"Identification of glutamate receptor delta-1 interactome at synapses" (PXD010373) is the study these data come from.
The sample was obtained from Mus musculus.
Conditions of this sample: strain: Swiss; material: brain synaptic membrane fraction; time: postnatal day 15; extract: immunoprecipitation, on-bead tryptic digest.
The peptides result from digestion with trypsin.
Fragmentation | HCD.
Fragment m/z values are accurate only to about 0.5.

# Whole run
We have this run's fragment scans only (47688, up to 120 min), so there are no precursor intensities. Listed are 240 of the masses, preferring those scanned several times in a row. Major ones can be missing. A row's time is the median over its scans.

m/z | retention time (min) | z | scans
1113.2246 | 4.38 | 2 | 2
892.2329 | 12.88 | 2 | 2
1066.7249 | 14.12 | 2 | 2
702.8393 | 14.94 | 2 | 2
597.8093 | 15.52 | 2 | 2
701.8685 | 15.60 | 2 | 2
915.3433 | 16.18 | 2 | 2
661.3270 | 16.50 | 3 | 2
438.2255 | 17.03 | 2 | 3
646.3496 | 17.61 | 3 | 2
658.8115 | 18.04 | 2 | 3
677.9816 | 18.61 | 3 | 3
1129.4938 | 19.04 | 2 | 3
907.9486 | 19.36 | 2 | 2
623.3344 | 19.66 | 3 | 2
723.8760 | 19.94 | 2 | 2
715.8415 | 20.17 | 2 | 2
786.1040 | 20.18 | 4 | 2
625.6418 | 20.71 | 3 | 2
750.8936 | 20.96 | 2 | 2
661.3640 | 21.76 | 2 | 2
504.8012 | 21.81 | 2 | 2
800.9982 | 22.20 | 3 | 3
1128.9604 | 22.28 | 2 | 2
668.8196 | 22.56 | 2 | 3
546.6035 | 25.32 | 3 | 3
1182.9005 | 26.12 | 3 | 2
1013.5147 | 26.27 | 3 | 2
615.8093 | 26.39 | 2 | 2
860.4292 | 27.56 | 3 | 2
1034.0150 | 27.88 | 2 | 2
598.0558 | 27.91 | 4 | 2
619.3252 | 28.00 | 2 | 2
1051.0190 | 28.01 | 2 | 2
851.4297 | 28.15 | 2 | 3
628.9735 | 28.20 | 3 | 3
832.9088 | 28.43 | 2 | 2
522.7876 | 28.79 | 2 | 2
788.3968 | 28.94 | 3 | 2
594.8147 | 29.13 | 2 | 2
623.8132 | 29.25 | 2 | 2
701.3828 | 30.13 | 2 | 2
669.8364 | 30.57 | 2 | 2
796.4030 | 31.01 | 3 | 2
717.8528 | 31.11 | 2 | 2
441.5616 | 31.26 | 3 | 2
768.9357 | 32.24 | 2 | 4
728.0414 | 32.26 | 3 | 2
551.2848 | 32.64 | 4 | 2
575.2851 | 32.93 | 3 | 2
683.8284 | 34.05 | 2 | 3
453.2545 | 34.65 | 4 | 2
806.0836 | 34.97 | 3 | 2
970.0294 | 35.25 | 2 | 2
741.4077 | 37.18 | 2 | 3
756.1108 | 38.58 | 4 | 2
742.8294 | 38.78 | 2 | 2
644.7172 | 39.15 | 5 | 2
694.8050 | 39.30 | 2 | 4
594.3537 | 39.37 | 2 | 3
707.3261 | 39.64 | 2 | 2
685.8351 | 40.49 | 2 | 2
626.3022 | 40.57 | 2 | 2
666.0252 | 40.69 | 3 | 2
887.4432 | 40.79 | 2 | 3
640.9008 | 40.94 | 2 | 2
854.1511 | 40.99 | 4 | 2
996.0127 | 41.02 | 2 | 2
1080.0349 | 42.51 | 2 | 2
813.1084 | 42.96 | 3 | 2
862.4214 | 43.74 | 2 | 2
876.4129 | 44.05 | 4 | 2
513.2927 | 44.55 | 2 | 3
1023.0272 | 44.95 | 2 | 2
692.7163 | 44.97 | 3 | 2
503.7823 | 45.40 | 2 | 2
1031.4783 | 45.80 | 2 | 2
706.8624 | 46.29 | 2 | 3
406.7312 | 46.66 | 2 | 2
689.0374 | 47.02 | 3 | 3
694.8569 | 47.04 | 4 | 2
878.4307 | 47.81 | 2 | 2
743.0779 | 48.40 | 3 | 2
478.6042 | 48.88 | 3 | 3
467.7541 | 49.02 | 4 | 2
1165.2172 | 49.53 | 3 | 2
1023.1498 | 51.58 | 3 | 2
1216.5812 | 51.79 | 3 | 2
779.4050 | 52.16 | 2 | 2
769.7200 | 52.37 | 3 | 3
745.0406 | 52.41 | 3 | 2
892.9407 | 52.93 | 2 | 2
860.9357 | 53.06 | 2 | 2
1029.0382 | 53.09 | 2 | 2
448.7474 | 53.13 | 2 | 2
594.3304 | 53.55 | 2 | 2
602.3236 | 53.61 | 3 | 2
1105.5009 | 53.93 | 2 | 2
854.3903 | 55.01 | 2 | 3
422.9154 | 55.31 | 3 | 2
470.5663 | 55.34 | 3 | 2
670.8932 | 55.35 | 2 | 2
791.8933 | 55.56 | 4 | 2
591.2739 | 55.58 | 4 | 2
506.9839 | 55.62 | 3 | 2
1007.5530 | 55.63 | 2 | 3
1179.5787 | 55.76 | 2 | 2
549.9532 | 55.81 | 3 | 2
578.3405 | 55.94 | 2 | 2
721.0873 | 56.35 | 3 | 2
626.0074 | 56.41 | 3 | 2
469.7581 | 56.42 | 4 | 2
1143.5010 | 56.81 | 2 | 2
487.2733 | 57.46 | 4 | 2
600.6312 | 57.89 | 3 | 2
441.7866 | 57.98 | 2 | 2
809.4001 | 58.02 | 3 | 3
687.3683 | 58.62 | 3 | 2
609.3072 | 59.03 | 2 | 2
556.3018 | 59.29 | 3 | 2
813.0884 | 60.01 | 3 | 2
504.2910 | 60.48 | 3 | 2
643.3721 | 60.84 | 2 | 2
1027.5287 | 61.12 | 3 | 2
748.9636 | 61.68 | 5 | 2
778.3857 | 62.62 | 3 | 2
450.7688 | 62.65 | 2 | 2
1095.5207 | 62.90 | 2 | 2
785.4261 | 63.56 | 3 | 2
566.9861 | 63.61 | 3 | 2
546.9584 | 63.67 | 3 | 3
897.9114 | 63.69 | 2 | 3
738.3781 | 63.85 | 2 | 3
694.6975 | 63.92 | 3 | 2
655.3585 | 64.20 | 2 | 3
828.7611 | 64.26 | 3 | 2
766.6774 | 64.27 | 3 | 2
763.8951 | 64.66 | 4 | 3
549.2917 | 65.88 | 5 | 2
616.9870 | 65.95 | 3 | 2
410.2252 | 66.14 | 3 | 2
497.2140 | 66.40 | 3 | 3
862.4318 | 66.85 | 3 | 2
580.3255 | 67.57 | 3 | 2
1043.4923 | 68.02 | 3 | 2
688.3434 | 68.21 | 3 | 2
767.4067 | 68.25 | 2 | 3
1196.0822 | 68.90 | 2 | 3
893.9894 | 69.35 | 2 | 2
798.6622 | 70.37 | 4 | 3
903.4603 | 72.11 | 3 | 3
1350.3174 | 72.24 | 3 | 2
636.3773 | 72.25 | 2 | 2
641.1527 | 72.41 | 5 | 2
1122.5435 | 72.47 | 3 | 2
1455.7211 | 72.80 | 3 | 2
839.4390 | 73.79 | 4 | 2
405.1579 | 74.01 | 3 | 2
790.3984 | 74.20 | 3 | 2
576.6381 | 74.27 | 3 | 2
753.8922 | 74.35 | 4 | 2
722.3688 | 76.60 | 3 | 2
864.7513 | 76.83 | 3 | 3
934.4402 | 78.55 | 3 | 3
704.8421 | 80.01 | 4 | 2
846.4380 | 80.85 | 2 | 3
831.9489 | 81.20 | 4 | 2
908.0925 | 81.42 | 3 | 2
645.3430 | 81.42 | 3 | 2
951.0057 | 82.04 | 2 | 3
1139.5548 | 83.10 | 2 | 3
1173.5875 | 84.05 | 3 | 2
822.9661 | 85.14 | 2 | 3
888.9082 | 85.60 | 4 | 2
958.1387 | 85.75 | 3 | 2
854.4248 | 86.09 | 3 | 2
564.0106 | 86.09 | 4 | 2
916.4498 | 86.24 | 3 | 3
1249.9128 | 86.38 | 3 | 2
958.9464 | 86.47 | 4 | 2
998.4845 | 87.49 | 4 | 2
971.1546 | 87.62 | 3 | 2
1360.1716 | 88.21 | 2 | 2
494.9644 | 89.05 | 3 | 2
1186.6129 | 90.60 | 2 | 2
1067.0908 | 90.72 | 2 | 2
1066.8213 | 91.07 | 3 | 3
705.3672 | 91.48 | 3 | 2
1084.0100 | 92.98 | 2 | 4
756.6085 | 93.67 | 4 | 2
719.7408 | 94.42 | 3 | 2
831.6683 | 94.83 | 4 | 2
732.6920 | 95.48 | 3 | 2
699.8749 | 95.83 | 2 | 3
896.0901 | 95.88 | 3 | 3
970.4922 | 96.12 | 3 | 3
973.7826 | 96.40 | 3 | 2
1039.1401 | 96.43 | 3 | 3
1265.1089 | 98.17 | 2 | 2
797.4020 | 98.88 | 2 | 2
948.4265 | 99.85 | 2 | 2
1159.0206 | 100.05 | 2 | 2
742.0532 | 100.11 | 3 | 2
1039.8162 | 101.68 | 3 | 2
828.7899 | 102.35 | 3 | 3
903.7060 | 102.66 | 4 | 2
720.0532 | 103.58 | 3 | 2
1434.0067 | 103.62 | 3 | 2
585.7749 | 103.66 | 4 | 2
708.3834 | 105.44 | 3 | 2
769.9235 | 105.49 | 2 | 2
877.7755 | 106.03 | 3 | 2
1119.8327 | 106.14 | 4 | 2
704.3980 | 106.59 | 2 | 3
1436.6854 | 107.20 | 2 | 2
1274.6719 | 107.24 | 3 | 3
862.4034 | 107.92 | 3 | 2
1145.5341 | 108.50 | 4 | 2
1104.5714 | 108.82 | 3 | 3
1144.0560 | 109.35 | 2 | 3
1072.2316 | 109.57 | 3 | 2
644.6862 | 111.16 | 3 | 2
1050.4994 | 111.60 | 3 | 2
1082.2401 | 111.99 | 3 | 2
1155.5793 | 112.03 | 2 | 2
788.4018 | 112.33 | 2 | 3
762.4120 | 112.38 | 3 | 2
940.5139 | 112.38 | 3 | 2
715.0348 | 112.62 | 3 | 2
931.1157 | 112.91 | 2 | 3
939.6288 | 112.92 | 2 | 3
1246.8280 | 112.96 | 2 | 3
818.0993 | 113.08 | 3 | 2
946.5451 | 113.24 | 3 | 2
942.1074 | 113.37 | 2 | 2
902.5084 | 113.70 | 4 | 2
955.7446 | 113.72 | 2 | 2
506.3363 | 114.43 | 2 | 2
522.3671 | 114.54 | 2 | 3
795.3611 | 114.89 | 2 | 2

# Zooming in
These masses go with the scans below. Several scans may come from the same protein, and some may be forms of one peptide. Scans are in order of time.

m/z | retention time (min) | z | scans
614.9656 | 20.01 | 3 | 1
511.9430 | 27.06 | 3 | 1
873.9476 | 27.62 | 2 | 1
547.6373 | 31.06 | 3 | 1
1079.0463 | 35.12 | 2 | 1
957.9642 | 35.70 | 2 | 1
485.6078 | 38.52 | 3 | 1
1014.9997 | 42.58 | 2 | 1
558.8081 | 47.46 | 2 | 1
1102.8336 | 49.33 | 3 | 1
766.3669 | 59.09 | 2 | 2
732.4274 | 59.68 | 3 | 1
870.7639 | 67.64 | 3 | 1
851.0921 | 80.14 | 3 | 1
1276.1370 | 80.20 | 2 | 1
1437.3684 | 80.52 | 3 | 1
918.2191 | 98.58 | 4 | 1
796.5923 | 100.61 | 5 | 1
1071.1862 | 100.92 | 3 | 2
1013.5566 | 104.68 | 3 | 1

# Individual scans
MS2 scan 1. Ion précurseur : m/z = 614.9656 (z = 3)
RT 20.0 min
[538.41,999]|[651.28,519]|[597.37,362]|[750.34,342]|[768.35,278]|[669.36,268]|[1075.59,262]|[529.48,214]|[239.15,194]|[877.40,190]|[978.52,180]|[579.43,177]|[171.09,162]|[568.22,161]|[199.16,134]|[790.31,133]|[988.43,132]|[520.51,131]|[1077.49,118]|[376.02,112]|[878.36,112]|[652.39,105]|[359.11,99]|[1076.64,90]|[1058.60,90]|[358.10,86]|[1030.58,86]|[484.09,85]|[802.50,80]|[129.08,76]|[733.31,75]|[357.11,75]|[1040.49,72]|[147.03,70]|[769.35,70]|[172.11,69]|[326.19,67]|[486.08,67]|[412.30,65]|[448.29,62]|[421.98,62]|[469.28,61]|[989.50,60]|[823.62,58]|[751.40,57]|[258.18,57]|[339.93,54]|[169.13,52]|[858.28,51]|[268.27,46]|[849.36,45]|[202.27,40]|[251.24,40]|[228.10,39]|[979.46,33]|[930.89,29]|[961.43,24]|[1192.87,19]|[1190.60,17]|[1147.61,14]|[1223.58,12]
Interpretation: THTEVTVPTSNGDQTQK
Certainty: 99%
Alternatives: none
Source protein: Protein 4.1 (Epb41, P48193)
Explained peaks:
  129.08 y1-H2O
  147.03 y1
  239.15 b2
  258.18 y2-NH3
  359.11 y3-NH3
  469.28 b4
  484.09 b9++
  529.48 y10-H2O++
  538.41 y10++
  568.22 b5
  651.28 b6-H2O
  652.39 b6-H2O isotope
  669.36 b6
  750.34 b7-H2O
  751.40 b7-H2O isotope
  768.35 b7
  769.35 b7 isotope
  790.31 y7
  849.36 b16++
  877.40 y8
  878.36 y8 isotope
  961.43 y9-NH3
  978.52 y9
  979.46 y9 isotope
  1075.59 y10
  1076.64 y10 isotope

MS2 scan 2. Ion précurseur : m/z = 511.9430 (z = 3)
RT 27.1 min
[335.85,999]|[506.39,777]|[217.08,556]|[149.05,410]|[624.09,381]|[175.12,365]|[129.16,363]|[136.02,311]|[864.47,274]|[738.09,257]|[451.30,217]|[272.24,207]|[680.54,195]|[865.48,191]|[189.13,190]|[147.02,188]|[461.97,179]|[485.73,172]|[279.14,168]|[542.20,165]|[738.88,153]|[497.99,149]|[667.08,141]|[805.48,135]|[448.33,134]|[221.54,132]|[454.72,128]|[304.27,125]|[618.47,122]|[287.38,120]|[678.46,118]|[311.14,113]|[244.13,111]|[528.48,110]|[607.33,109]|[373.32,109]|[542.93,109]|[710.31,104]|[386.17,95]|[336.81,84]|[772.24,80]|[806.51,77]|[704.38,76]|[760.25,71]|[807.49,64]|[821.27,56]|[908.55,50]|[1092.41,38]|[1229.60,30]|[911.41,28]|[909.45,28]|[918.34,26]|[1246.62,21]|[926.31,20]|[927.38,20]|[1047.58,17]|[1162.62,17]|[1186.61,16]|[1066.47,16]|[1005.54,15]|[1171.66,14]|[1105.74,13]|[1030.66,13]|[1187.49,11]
Interpretation: RERLDGENIYIR
Certainty: 99%
Alternatives: none
Source protein: Protein 4.1 (Epb41, P48193)
Explained peaks:
  129.16 a1
  136.02 imm. Y
  175.12 y1
  335.85 b5++
  451.30 y3
  485.73 b8++
  506.39 parent-H2O+++
  542.20 b9++
  624.09 b10++
  678.46 y5
  680.54 b11++ or y11-H2O++
  864.47 y7
  865.48 y7 isotope
  1092.41 y9
  1229.60 b10-NH3
  1246.62 b10

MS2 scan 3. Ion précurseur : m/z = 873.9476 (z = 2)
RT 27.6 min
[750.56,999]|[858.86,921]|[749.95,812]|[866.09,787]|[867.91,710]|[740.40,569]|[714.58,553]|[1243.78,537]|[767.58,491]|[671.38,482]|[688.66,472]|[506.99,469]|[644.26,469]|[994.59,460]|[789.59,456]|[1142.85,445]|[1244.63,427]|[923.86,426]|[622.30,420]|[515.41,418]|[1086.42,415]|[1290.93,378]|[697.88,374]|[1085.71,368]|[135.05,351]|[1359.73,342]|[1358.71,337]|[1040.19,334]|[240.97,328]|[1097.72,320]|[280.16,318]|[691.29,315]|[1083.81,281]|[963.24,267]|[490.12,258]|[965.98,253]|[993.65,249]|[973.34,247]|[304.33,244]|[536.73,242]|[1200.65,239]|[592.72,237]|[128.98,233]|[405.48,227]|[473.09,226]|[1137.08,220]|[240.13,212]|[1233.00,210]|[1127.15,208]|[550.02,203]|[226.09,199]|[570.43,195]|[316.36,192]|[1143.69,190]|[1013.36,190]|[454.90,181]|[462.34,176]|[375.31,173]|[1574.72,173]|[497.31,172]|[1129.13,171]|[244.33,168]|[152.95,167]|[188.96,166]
Interpretation: STSIDTGPTESPASLKR
Certainty: 90%
Alternatives: none
Source protein: Intersectin-1 (Itsn1, Q9Z0R4)
Explained peaks:
  622.30 y12++
  671.38 y6
  1085.71 y10
  1142.85 y11
  1143.69 y11 isotope
  1243.78 y12
  1358.71 y13
  1359.73 y13 isotope

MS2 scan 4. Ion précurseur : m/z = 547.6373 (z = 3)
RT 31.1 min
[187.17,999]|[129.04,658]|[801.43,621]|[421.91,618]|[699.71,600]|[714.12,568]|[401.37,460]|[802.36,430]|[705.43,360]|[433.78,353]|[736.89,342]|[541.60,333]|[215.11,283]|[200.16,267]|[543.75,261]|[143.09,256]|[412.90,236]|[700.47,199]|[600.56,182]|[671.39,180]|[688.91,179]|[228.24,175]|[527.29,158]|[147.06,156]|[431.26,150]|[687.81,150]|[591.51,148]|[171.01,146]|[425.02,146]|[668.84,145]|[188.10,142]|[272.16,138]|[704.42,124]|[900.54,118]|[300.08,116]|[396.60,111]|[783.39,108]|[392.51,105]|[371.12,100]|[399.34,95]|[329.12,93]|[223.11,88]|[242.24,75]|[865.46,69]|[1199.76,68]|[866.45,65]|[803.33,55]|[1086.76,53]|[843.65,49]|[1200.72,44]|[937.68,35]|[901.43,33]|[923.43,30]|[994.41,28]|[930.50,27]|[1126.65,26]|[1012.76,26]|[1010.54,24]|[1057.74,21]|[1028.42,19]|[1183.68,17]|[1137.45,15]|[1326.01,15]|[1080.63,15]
Interpretation: TLNINGQVPTGDGVKK
Certainty: 99%
Alternatives: none
Source protein: a variant or close relative of Protein 4.1 (Epb41, P48193)
Explained peaks:
  129.04 y1-H2O
  147.06 y1
  187.17 a2
  215.11 b2
  329.12 b3
  371.12 b7++
  401.37 y8++
  431.26 y4
  541.60 parent-H2O+++
  543.75 y11++
  591.51 y12-H2O++
  600.56 y12++
  704.42 y7
  714.12 y14++
  783.39 y8-H2O
  801.43 y8
  900.54 y9
  901.43 y9 isotope
  937.68 b9
  1028.42 y10
  1199.76 y12
  1200.72 y12 isotope

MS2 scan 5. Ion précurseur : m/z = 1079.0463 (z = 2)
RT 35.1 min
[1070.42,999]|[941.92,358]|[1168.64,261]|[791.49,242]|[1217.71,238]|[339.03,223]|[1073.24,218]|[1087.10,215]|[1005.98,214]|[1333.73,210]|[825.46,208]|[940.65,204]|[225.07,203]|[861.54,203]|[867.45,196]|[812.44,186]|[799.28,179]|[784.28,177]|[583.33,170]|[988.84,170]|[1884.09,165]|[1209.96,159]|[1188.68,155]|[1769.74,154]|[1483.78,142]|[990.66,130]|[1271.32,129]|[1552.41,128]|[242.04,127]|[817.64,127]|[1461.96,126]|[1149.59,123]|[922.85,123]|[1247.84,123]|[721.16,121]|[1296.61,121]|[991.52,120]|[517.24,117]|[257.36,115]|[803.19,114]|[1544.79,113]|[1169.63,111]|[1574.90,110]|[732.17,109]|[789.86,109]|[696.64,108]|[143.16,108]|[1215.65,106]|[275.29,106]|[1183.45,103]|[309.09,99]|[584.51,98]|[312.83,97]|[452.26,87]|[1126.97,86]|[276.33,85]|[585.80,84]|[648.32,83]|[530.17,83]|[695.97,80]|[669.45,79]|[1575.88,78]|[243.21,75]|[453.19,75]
Interpretation: HSNLMLEDLDKSQEEIKK
Certainty: 99%
Alternatives: none
Source protein: Protein 4.1 (Epb41, P48193)
Explained peaks:
  225.07 b2
  257.36 y2-H2O
  275.29 y2
  339.03 b3
  452.26 b4
  517.24 y4
  583.33 b5
  696.64 b6
  825.46 b7
  861.54 y7
  940.65 b8
  941.92 b16++
  1070.42 parent-H2O++
  1168.64 b10
  1169.63 b10 isotope
  1217.71 y10
  1296.61 b11
  1461.96 y12
  1483.78 a13
  1574.90 y13
  1575.88 y13 isotope
  1769.74 b15

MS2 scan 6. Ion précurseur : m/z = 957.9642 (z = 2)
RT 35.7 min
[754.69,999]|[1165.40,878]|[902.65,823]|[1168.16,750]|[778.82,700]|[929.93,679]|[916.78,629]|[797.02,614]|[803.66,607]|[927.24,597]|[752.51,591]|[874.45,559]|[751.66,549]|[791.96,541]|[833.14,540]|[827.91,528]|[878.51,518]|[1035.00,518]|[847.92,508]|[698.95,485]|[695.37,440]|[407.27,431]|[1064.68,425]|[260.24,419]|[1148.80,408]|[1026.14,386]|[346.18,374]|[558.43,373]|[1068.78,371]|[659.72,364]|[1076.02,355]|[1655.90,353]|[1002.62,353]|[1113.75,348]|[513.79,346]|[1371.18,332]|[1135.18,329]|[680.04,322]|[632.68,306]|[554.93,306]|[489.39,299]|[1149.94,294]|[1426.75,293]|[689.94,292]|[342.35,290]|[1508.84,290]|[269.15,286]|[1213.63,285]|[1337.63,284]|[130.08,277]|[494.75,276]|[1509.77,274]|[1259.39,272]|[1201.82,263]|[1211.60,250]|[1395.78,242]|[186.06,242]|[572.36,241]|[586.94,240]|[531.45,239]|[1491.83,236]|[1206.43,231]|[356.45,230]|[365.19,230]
Interpretation: NVQASRQESYTEDFIK
Certainty: 99%
Alternatives: none
Source protein: Small ribosomal subunit protein uS9m (Mrps9, Q9D7N3)
Explained peaks:
  130.08 y1-NH3
  186.06 a2
  260.24 y2
  342.35 b3
  407.27 y3
  752.51 y6
  1002.62 y8
  1259.39 y10
  1491.83 b13-NH3
  1508.84 b13
  1509.77 b13 isotope
  1655.90 b14

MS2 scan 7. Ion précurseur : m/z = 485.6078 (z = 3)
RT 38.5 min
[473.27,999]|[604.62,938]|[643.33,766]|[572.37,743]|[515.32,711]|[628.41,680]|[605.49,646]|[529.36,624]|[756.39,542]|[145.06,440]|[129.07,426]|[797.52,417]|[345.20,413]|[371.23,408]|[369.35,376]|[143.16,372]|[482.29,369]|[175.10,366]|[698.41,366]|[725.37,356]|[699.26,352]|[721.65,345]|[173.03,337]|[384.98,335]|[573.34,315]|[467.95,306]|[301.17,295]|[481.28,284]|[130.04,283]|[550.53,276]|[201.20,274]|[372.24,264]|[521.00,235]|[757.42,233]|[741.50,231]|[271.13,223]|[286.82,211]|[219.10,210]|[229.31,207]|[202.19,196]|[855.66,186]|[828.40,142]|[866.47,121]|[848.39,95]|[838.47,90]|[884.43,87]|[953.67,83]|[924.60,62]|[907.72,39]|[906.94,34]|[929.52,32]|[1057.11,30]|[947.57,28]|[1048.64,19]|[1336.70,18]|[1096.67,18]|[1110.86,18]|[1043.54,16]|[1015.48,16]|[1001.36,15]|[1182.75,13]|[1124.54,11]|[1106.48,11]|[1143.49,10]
Interpretation: LGNQNTALAVQAVR
Certainty: 99%
Alternatives: none
Source protein: Arf-GAP with GTPase, ANK repeat and PH domain-containing protein 3 (Agap3, Q8VHH5)
Explained peaks:
  143.16 a2
  175.10 y1
  286.82 y5++
  345.20 y3
  473.27 y4
  572.37 y5
  573.34 y5 isotope
  628.41 b6
  643.33 y6
  756.39 y7
  757.42 y7 isotope

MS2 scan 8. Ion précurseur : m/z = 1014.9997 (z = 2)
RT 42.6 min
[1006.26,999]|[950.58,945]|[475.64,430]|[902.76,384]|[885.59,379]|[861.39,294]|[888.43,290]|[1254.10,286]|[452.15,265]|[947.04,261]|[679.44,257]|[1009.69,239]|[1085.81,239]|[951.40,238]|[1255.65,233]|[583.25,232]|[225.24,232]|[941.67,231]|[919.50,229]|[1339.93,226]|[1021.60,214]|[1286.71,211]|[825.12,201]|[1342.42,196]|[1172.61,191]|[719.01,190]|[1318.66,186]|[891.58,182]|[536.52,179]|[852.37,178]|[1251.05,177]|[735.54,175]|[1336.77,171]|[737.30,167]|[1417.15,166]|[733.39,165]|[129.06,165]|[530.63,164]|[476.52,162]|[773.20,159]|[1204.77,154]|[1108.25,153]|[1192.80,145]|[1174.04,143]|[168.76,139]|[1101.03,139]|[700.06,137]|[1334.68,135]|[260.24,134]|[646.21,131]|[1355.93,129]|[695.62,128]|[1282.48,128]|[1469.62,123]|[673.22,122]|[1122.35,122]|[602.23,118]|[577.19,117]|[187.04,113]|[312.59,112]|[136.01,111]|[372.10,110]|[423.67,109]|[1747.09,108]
Relative to scan 5, this peptide measures about 128.09 Da lighter. Shared peaks include that scan's b2, b4, b5 and b7. Moved by the same mass: scan 5's y7 to 733.39 (y6 here).
Interpretation: HSNLMLEDLDKSQEEIK
Certainty: 99%
Alternatives: none
Source protein: Protein 4.1 (Epb41, P48193)
Explained peaks:
  129.06 y1-H2O
  225.24 b2
  260.24 y2
  372.10 y3-NH3
  452.15 b4
  583.25 b5
  646.21 y5
  679.44 b6-NH3
  733.39 y6
  825.12 b7
  861.39 y7
  885.59 b15++
  902.76 y15++
  1006.26 parent-H2O++
  1204.77 y10

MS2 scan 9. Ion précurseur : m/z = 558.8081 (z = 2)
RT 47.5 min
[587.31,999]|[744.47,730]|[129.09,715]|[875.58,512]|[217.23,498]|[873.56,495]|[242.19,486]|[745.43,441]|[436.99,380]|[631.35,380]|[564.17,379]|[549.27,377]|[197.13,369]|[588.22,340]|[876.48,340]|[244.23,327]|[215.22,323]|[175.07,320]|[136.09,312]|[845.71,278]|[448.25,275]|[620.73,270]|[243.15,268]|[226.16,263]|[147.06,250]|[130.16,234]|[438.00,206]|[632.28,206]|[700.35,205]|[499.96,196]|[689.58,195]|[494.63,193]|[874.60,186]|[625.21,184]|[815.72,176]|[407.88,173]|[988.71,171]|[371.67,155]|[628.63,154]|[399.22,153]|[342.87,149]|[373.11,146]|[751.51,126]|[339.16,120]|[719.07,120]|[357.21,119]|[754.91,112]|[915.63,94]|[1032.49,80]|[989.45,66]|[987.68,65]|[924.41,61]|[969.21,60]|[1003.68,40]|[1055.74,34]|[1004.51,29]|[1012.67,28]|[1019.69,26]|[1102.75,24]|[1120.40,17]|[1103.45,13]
Interpretation: ENQLKM[+15.9949]LPK
Certainty: 90%
Alternatives: none
Source protein: Erbin (Erbin, Q80TH2)
Explained peaks:
  129.09 y1-H2O
  147.06 y1
  226.16 b2-H2O or y2-H2O
  244.23 y2 or b2
  339.16 y3-H2O
  357.21 y3
  494.63 y8++
  873.56 y7
  874.60 y7 isotope
  987.68 y8

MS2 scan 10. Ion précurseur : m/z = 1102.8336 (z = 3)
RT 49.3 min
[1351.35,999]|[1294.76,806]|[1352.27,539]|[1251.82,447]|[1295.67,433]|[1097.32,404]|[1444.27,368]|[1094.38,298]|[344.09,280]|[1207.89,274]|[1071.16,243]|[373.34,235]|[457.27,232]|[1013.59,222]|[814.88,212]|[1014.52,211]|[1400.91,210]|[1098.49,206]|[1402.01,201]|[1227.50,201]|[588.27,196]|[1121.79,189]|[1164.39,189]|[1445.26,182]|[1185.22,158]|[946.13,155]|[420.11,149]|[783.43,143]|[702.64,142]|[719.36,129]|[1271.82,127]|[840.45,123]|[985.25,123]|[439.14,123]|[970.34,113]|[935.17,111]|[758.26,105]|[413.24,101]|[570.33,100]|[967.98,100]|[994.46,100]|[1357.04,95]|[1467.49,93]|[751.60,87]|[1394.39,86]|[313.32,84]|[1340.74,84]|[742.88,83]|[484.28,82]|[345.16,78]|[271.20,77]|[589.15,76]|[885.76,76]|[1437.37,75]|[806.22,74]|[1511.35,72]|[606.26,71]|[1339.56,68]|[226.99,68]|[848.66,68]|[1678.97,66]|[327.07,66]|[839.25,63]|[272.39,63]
Interpretation: SGSGMSVISSSSVDQRLPEEPSSEDEQQPEK
Certainty: 99%
Alternatives: none
Source protein: Intersectin-1 (Itsn1, Q9Z0R4)
Explained peaks:
  271.20 b4-H2O
  373.34 y3
  420.11 b5
  484.28 y4-NH3
  588.27 b7-H2O
  589.15 b7-H2O isotope
  606.26 b7
  719.36 b8
  758.26 y6
  783.43 b16++
  806.22 b9
  814.88 y14++
  1013.59 y17++
  1071.16 y18++
  1164.39 y20++
  1207.89 y21++
  1294.76 y23++
  1339.56 b26++
  1351.35 y24++
  1400.91 y25++
  1444.27 y26++
  1467.49 b28++
  1678.97 b17

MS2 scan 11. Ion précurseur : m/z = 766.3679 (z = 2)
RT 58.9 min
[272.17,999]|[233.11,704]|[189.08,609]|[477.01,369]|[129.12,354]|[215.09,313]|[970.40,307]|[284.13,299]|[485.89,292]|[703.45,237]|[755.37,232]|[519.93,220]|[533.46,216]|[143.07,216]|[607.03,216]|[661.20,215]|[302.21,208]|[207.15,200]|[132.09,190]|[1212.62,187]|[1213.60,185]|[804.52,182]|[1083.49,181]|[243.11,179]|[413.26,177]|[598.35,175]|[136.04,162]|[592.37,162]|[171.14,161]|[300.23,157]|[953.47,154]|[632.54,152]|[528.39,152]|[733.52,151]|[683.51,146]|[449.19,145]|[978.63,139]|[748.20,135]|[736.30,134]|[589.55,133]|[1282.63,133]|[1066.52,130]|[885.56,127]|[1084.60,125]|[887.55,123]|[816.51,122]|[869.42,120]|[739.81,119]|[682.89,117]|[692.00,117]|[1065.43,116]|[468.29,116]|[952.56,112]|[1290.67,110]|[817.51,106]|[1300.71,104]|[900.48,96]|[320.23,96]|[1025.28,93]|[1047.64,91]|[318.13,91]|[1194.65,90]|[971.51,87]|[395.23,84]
Interpretation: SFKDNYNTLESTL
Certainty: 99%
Alternatives: none
Source protein: Protein C1orf43 homolog (Q8R092)
Explained peaks:
  132.09 y1
  136.04 imm. Y
  207.15 a2
  215.09 y2-H2O
  233.11 y2
  320.23 y3
  449.19 y4
  485.89 b8++
  592.37 b5
  755.37 b6
  869.42 b7
  953.47 b8-NH3
  970.40 b8
  971.51 b8 isotope
  1065.43 b9-H2O
  1066.52 b9-NH3
  1083.49 b9
  1084.60 b9 isotope
  1212.62 b10
  1282.63 b11-NH3

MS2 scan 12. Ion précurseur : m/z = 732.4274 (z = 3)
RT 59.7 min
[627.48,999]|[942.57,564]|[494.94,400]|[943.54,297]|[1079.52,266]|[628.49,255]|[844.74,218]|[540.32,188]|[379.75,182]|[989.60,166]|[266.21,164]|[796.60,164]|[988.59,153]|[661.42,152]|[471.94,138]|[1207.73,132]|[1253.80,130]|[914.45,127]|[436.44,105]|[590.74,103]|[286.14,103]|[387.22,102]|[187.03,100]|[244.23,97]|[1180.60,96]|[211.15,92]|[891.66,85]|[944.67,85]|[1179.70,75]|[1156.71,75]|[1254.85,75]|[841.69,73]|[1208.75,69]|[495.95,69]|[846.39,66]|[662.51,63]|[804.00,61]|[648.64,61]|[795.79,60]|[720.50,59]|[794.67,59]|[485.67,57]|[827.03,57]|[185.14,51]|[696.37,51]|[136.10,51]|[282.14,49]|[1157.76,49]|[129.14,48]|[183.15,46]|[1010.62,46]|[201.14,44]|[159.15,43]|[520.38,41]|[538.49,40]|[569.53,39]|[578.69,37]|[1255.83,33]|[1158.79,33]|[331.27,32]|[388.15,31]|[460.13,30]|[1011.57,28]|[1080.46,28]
Interpretation: RAPAPPAPLAPPAPPAPPALTPK
Certainty: 90%
Alternatives: none
Source protein: EH domain-binding protein 1 (Ehbp1, Q69ZW3)
Explained peaks:
  211.15 b2-NH3
  244.23 y2
  331.27 b7++
  379.75 b8++
  436.44 b9++
  471.94 b10++
  494.94 y10++
  520.38 b11++
  627.48 y13++
  661.42 b7
  662.51 b7 isotope
  891.66 y9
  942.57 b10
  943.54 b10 isotope
  988.59 y10
  1156.71 y12
  1157.76 y12 isotope
  1207.73 b13
  1208.75 b13 isotope
  1253.80 y13
  1254.85 y13 isotope

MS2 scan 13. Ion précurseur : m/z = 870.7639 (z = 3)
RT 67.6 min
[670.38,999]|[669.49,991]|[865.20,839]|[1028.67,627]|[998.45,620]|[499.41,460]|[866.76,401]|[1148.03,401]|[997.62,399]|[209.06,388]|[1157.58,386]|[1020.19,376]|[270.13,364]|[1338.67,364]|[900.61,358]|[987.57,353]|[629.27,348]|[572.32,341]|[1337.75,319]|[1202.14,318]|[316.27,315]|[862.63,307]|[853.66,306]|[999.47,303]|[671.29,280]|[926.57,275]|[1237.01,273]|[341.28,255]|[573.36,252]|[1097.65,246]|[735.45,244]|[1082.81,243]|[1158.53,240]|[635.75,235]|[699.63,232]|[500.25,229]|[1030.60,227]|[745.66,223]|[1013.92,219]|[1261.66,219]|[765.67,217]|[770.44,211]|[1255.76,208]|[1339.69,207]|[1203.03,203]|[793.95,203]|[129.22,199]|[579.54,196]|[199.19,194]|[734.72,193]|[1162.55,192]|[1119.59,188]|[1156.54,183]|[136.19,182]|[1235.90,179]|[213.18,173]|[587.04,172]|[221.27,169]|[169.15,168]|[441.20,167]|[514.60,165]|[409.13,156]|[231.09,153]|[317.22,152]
Interpretation: HASIYPTEEELQAIQTAVSHTER
Certainty: 98%
Alternatives: none
Source protein: Zinc finger RNA binding protein 2 (Zfr2, E9Q5M4)
Explained peaks:
  136.19 imm. Y
  209.06 b2
  409.13 b4
  572.32 b5
  579.54 b10++
  629.27 y5
  635.75 b11++
  669.49 b6
  735.45 b13++
  770.44 b7
  865.20 parent-H2O+++
  900.61 y8
  1020.19 y18++
  1028.67 y9
  1157.58 b10
  1158.53 b10 isotope

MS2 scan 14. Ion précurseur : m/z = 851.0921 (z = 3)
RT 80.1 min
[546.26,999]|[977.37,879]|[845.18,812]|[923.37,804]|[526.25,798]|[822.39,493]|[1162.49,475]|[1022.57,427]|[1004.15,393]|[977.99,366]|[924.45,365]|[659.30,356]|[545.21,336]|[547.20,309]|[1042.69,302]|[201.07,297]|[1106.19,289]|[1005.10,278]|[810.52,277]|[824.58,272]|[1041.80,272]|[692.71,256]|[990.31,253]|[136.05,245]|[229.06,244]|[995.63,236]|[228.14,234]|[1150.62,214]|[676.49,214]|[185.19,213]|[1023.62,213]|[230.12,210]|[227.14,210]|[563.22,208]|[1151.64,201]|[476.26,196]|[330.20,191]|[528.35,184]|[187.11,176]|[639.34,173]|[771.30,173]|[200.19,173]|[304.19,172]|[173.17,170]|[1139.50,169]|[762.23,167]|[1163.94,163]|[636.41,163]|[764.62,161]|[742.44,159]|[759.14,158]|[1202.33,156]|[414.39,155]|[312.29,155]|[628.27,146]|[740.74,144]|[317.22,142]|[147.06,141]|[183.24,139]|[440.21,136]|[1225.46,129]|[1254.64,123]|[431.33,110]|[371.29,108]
Interpretation: DLTQSPEMSPTTIQVTYLPSSQK
Certainty: 99%
Alternatives: none
Source protein: Protein C1orf43 homolog (Q8R092)
Explained peaks:
  136.05 imm. Y
  147.06 y1
  201.07 a2
  229.06 b2
  330.20 b3 or y6++
  440.21 b4-H2O
  545.21 b5
  546.26 y5
  547.20 y5 isotope
  659.30 y6
  771.30 b7
  822.39 y7
  845.18 parent-H2O+++
  923.37 y8
  924.45 y8 isotope
  1004.15 y18++
  1022.57 y9
  1023.62 y9 isotope
  1139.50 b21++
  1150.62 y10
  1162.49 y21++

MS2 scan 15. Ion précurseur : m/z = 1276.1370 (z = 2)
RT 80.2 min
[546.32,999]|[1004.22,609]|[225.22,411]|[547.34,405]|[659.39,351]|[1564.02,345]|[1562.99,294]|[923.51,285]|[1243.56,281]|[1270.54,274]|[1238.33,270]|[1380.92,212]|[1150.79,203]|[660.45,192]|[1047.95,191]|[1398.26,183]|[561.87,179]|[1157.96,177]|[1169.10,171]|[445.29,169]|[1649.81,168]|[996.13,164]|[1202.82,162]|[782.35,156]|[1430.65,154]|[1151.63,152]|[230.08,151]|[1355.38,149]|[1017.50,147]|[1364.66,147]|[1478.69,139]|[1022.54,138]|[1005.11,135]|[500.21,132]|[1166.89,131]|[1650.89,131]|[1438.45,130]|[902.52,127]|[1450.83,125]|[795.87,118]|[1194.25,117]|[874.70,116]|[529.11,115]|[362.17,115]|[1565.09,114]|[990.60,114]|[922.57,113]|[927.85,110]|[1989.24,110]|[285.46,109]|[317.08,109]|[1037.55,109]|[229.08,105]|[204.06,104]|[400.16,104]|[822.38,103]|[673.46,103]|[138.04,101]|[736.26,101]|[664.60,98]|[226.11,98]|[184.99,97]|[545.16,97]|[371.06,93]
Same neutral mass as scan 14, at another charge and at about the same time. Recurring here: scan 14's b5, y5, y6, y7, y8, y9, y10 and y18++.
Interpretation: DLTQSPEMSPTTIQVTYLPSSQK
Certainty: 99%
Alternatives: none
Source protein: Protein C1orf43 homolog (Q8R092)
Explained peaks:
  229.08 b2
  362.17 y3
  545.16 b5
  546.32 y5
  547.34 y5 isotope
  659.39 y6
  660.45 y6 isotope
  822.38 y7
  902.52 b8
  923.51 y8
  1004.22 y18++
  1022.54 y9
  1150.79 y10
  1151.63 y10 isotope
  1270.54 b12-H2O
  1364.66 y12
  1562.99 y14
  1564.02 y14 isotope
  1649.81 y15
  1650.89 y15 isotope

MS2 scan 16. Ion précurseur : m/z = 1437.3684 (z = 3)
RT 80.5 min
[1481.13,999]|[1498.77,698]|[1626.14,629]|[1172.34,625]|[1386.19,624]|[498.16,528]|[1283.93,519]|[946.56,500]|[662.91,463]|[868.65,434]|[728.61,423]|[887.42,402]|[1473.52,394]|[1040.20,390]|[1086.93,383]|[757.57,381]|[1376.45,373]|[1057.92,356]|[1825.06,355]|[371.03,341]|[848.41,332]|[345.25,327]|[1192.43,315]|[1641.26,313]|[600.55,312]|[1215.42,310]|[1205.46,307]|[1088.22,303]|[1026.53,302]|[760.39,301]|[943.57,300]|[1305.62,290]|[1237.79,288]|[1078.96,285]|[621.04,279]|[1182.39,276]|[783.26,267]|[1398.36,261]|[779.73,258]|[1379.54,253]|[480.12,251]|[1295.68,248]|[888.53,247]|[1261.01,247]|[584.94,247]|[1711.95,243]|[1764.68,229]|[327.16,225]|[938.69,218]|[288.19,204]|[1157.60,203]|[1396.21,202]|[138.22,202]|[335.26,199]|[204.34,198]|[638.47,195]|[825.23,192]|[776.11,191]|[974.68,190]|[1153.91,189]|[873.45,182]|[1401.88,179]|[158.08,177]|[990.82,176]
Interpretation: unknown

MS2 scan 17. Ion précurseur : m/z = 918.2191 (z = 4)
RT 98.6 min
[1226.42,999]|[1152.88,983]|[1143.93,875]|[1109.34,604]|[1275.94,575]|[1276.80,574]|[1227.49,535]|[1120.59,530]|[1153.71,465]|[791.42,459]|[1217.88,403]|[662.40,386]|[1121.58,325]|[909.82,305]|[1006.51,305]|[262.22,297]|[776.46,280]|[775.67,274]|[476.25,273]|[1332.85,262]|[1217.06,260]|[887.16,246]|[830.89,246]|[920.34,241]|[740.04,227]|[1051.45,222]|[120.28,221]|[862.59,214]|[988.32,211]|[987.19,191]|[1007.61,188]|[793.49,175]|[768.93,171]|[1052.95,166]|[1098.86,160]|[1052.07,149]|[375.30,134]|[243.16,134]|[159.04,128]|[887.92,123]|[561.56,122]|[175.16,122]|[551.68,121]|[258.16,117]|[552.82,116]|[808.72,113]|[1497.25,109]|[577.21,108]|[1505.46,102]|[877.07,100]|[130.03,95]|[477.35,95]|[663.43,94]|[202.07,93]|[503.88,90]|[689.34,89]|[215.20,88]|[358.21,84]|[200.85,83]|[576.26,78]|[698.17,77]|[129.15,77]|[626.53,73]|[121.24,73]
Interpretation: IEDLALQNQIREHVISIEDSFVNSQEWTLSR
Certainty: 99%
Alternatives: none
Source protein: Arf-GAP with GTPase, ANK repeat and PH domain-containing protein 3 (Agap3, Q8VHH5)
Explained peaks:
  159.04 imm. W
  175.16 y1
  215.20 a2
  243.16 b2
  262.22 y2
  358.21 b3
  375.30 y3
  476.25 y4
  477.35 y4 isotope
  503.88 y8++
  662.40 y5
  663.43 y5 isotope
  740.04 b19+++
  768.93 b20+++
  791.42 y6
  887.16 b15++
  987.19 b17++
  1006.51 y8
  1007.61 y8 isotope
  1051.45 b18++
  1109.34 b19++
  1120.59 y9
  1121.58 y9 isotope
  1152.88 b20++
  1226.42 b21++
  1275.94 b22++
  1332.85 b23++

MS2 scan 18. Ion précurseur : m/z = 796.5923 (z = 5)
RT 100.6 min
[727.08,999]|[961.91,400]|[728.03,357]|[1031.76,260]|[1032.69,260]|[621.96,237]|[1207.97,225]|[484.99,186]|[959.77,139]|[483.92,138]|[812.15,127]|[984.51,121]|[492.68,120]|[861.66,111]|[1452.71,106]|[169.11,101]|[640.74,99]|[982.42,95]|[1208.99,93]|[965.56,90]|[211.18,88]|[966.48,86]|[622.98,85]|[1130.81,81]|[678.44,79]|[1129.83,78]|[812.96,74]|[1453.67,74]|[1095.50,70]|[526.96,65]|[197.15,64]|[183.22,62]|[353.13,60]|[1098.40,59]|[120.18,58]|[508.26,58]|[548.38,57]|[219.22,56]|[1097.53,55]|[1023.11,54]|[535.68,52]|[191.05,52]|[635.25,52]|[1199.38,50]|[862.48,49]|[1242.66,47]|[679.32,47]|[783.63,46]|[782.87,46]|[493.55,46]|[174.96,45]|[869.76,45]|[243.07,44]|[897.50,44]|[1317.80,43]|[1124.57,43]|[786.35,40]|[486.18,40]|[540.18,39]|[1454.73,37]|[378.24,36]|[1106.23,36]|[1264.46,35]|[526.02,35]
Interpretation: AFLSHGGLNSIFETMYHGVPVVGIPLFGDHYDTMTR
Certainty: 99%
Alternatives: none
Source protein: 2-hydroxyacylsphingosine 1-beta-galactosyltransferase (Ugt8, Q64676)
Explained peaks:
  120.18 imm. F
  174.96 y1
  191.05 a2
  219.22 b2
  483.92 b10-H2O++
  492.68 b10++
  508.26 y4
  548.38 y9++
  621.96 y10++
  727.08 y12++
  786.35 y6
  812.15 y14++
  861.66 y15++
  897.50 b9
  959.77 y17++
  961.91 y25+++
  982.42 b18++
  984.51 b10
  1031.76 b19++
  1095.50 y9
  1097.53 b11
  1106.23 y20++
  1129.83 b21++
  1207.97 b23++
  1242.66 y10
  1264.46 b24++
  1452.71 y12
  1453.67 y12 isotope

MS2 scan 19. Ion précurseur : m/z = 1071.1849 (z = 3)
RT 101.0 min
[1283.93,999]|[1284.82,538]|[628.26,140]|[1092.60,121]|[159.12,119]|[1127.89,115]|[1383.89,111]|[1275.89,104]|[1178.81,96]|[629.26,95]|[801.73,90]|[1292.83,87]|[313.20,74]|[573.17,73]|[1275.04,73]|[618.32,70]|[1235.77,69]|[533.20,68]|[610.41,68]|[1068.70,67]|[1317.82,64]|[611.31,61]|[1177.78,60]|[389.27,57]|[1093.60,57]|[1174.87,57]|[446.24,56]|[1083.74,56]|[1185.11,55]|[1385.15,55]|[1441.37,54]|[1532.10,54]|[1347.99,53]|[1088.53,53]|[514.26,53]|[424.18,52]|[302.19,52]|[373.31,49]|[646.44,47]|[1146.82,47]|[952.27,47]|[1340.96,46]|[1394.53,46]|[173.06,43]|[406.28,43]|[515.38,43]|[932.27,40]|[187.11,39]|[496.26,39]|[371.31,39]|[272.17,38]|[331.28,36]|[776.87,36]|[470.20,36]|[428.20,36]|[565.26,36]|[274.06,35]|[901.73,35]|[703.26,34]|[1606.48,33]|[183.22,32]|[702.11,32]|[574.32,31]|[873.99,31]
Interpretation: GSWDSLPDTSSTDRLDSVSIGSFLDTVTPR
Certainty: 90%
Alternatives: none
Source protein: Leucine rich adaptor protein 1 (Lurap1, Q9D6I9)
Explained peaks:
  159.12 imm. W
  187.11 y3++
  272.17 y2
  313.20 b3-H2O
  331.28 b3
  373.31 y3
  428.20 b4-H2O
  446.24 b4
  533.20 b5
  628.26 b6-H2O
  646.44 b6
  801.73 y7 or b15-NH3++
  932.27 y17++
  1083.74 y20++
  1092.60 y10
  1093.60 y10 isotope
  1177.78 y22++
  1283.93 y24++
  1292.83 y12
  1383.89 y26++
  1441.37 y27++

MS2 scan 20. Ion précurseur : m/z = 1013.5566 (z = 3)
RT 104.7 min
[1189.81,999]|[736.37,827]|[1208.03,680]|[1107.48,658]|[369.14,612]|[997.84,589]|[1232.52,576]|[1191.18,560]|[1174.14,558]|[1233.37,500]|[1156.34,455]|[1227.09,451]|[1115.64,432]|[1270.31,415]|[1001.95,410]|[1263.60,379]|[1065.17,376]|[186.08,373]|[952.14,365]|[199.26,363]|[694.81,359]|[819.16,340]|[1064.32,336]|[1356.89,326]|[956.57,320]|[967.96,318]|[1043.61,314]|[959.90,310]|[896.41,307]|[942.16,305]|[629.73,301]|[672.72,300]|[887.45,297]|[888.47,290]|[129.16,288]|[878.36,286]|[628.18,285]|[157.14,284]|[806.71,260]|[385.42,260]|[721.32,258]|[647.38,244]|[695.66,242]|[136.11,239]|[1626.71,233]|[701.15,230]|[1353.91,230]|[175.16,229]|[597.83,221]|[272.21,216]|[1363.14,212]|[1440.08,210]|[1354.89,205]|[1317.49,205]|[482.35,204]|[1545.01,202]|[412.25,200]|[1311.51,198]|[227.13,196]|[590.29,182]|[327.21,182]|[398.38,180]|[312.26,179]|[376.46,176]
Interpretation: VIAKNAAGAISKPSDSTGPITAKDEVELPR picked at isotope +3
Certainty: 60%
Alternatives: LLGQTSGLATGSRLVTQEVDDLRVIPGSR 15%; another sequence or form 25%
Source protein: Titin (Ttn, A2ASS6), if the peptide is right
Explained peaks (top candidate):
  157.14 y1-H2O
  175.16 y1
  272.21 y2
  385.42 y3
  412.25 b4
  806.71 b17++
  942.16 y28+++
  956.57 y18++
  1064.32 y20++
  1156.34 y22++

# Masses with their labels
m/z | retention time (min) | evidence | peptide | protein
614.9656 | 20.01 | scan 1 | THTEVTVPTSNGDQTQK | Epb41
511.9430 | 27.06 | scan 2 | RERLDGENIYIR | Epb41
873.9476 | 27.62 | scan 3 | STSIDTGPTESPASLKR | Itsn1
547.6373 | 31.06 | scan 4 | TLNINGQVPTGDGVKK | a variant or close relative of Epb41
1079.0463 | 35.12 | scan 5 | HSNLMLEDLDKSQEEIKK | Epb41
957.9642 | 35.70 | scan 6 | NVQASRQESYTEDFIK | Mrps9
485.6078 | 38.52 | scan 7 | LGNQNTALAVQAVR | Agap3
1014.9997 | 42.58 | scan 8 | HSNLMLEDLDKSQEEIK | Epb41
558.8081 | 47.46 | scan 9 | ENQLKM[+15.9949]LPK | Erbin
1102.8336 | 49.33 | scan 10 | SGSGMSVISSSSVDQRLPEEPSSEDEQQPEK | Itsn1
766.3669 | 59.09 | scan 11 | SFKDNYNTLESTL | Protein C1orf43 homolog (Q8R092)
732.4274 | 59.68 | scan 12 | RAPAPPAPLAPPAPPAPPALTPK | Ehbp1
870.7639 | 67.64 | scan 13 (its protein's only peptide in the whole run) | HASIYPTEEELQAIQTAVSHTER | Zfr2 (rests on one peptide)
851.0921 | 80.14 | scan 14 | DLTQSPEMSPTTIQVTYLPSSQK | Protein C1orf43 homolog (Q8R092)
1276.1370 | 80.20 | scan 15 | DLTQSPEMSPTTIQVTYLPSSQK | Protein C1orf43 homolog (Q8R092)
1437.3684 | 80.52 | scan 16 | not assigned | -
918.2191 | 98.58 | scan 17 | IEDLALQNQIREHVISIEDSFVNSQEWTLSR | Agap3
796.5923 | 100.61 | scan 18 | AFLSHGGLNSIFETMYHGVPVVGIPLFGDHYDTMTR | Ugt8
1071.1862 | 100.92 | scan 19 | GSWDSLPDTSSTDRLDSVSIGSFLDTVTPR | Lurap1
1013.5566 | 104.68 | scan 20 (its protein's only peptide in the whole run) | VIAKNAAGAISKPSDSTGPITAKDEVELPR picked at isotope +3 (uncertain) | Ttn, if the peptide is right (rests on one peptide)

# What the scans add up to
- Scans 1, 2, 4, 5 and 8: 5 peptides of Protein 4.1 (Epb41, P48193) or of its close relatives.
- Scans 3 and 10: 2 peptides of Intersectin-1 (Itsn1, Q9Z0R4). These scans cover residues 313-343 and 969-985 of its 1714 residues.
- Scans 7 and 17: 2 peptides of Arf-GAP with GTPase, ANK repeat and PH domain-containing protein 3 (Agap3, Q8VHH5). These scans cover residues 92-122 and 655-668 of its 910 residues.
- Scans 11, 14 and 15: 2 peptides of Protein C1orf43 homolog (Q8R092). These scans cover residues 207-229 and 241-253 of its 253 residues.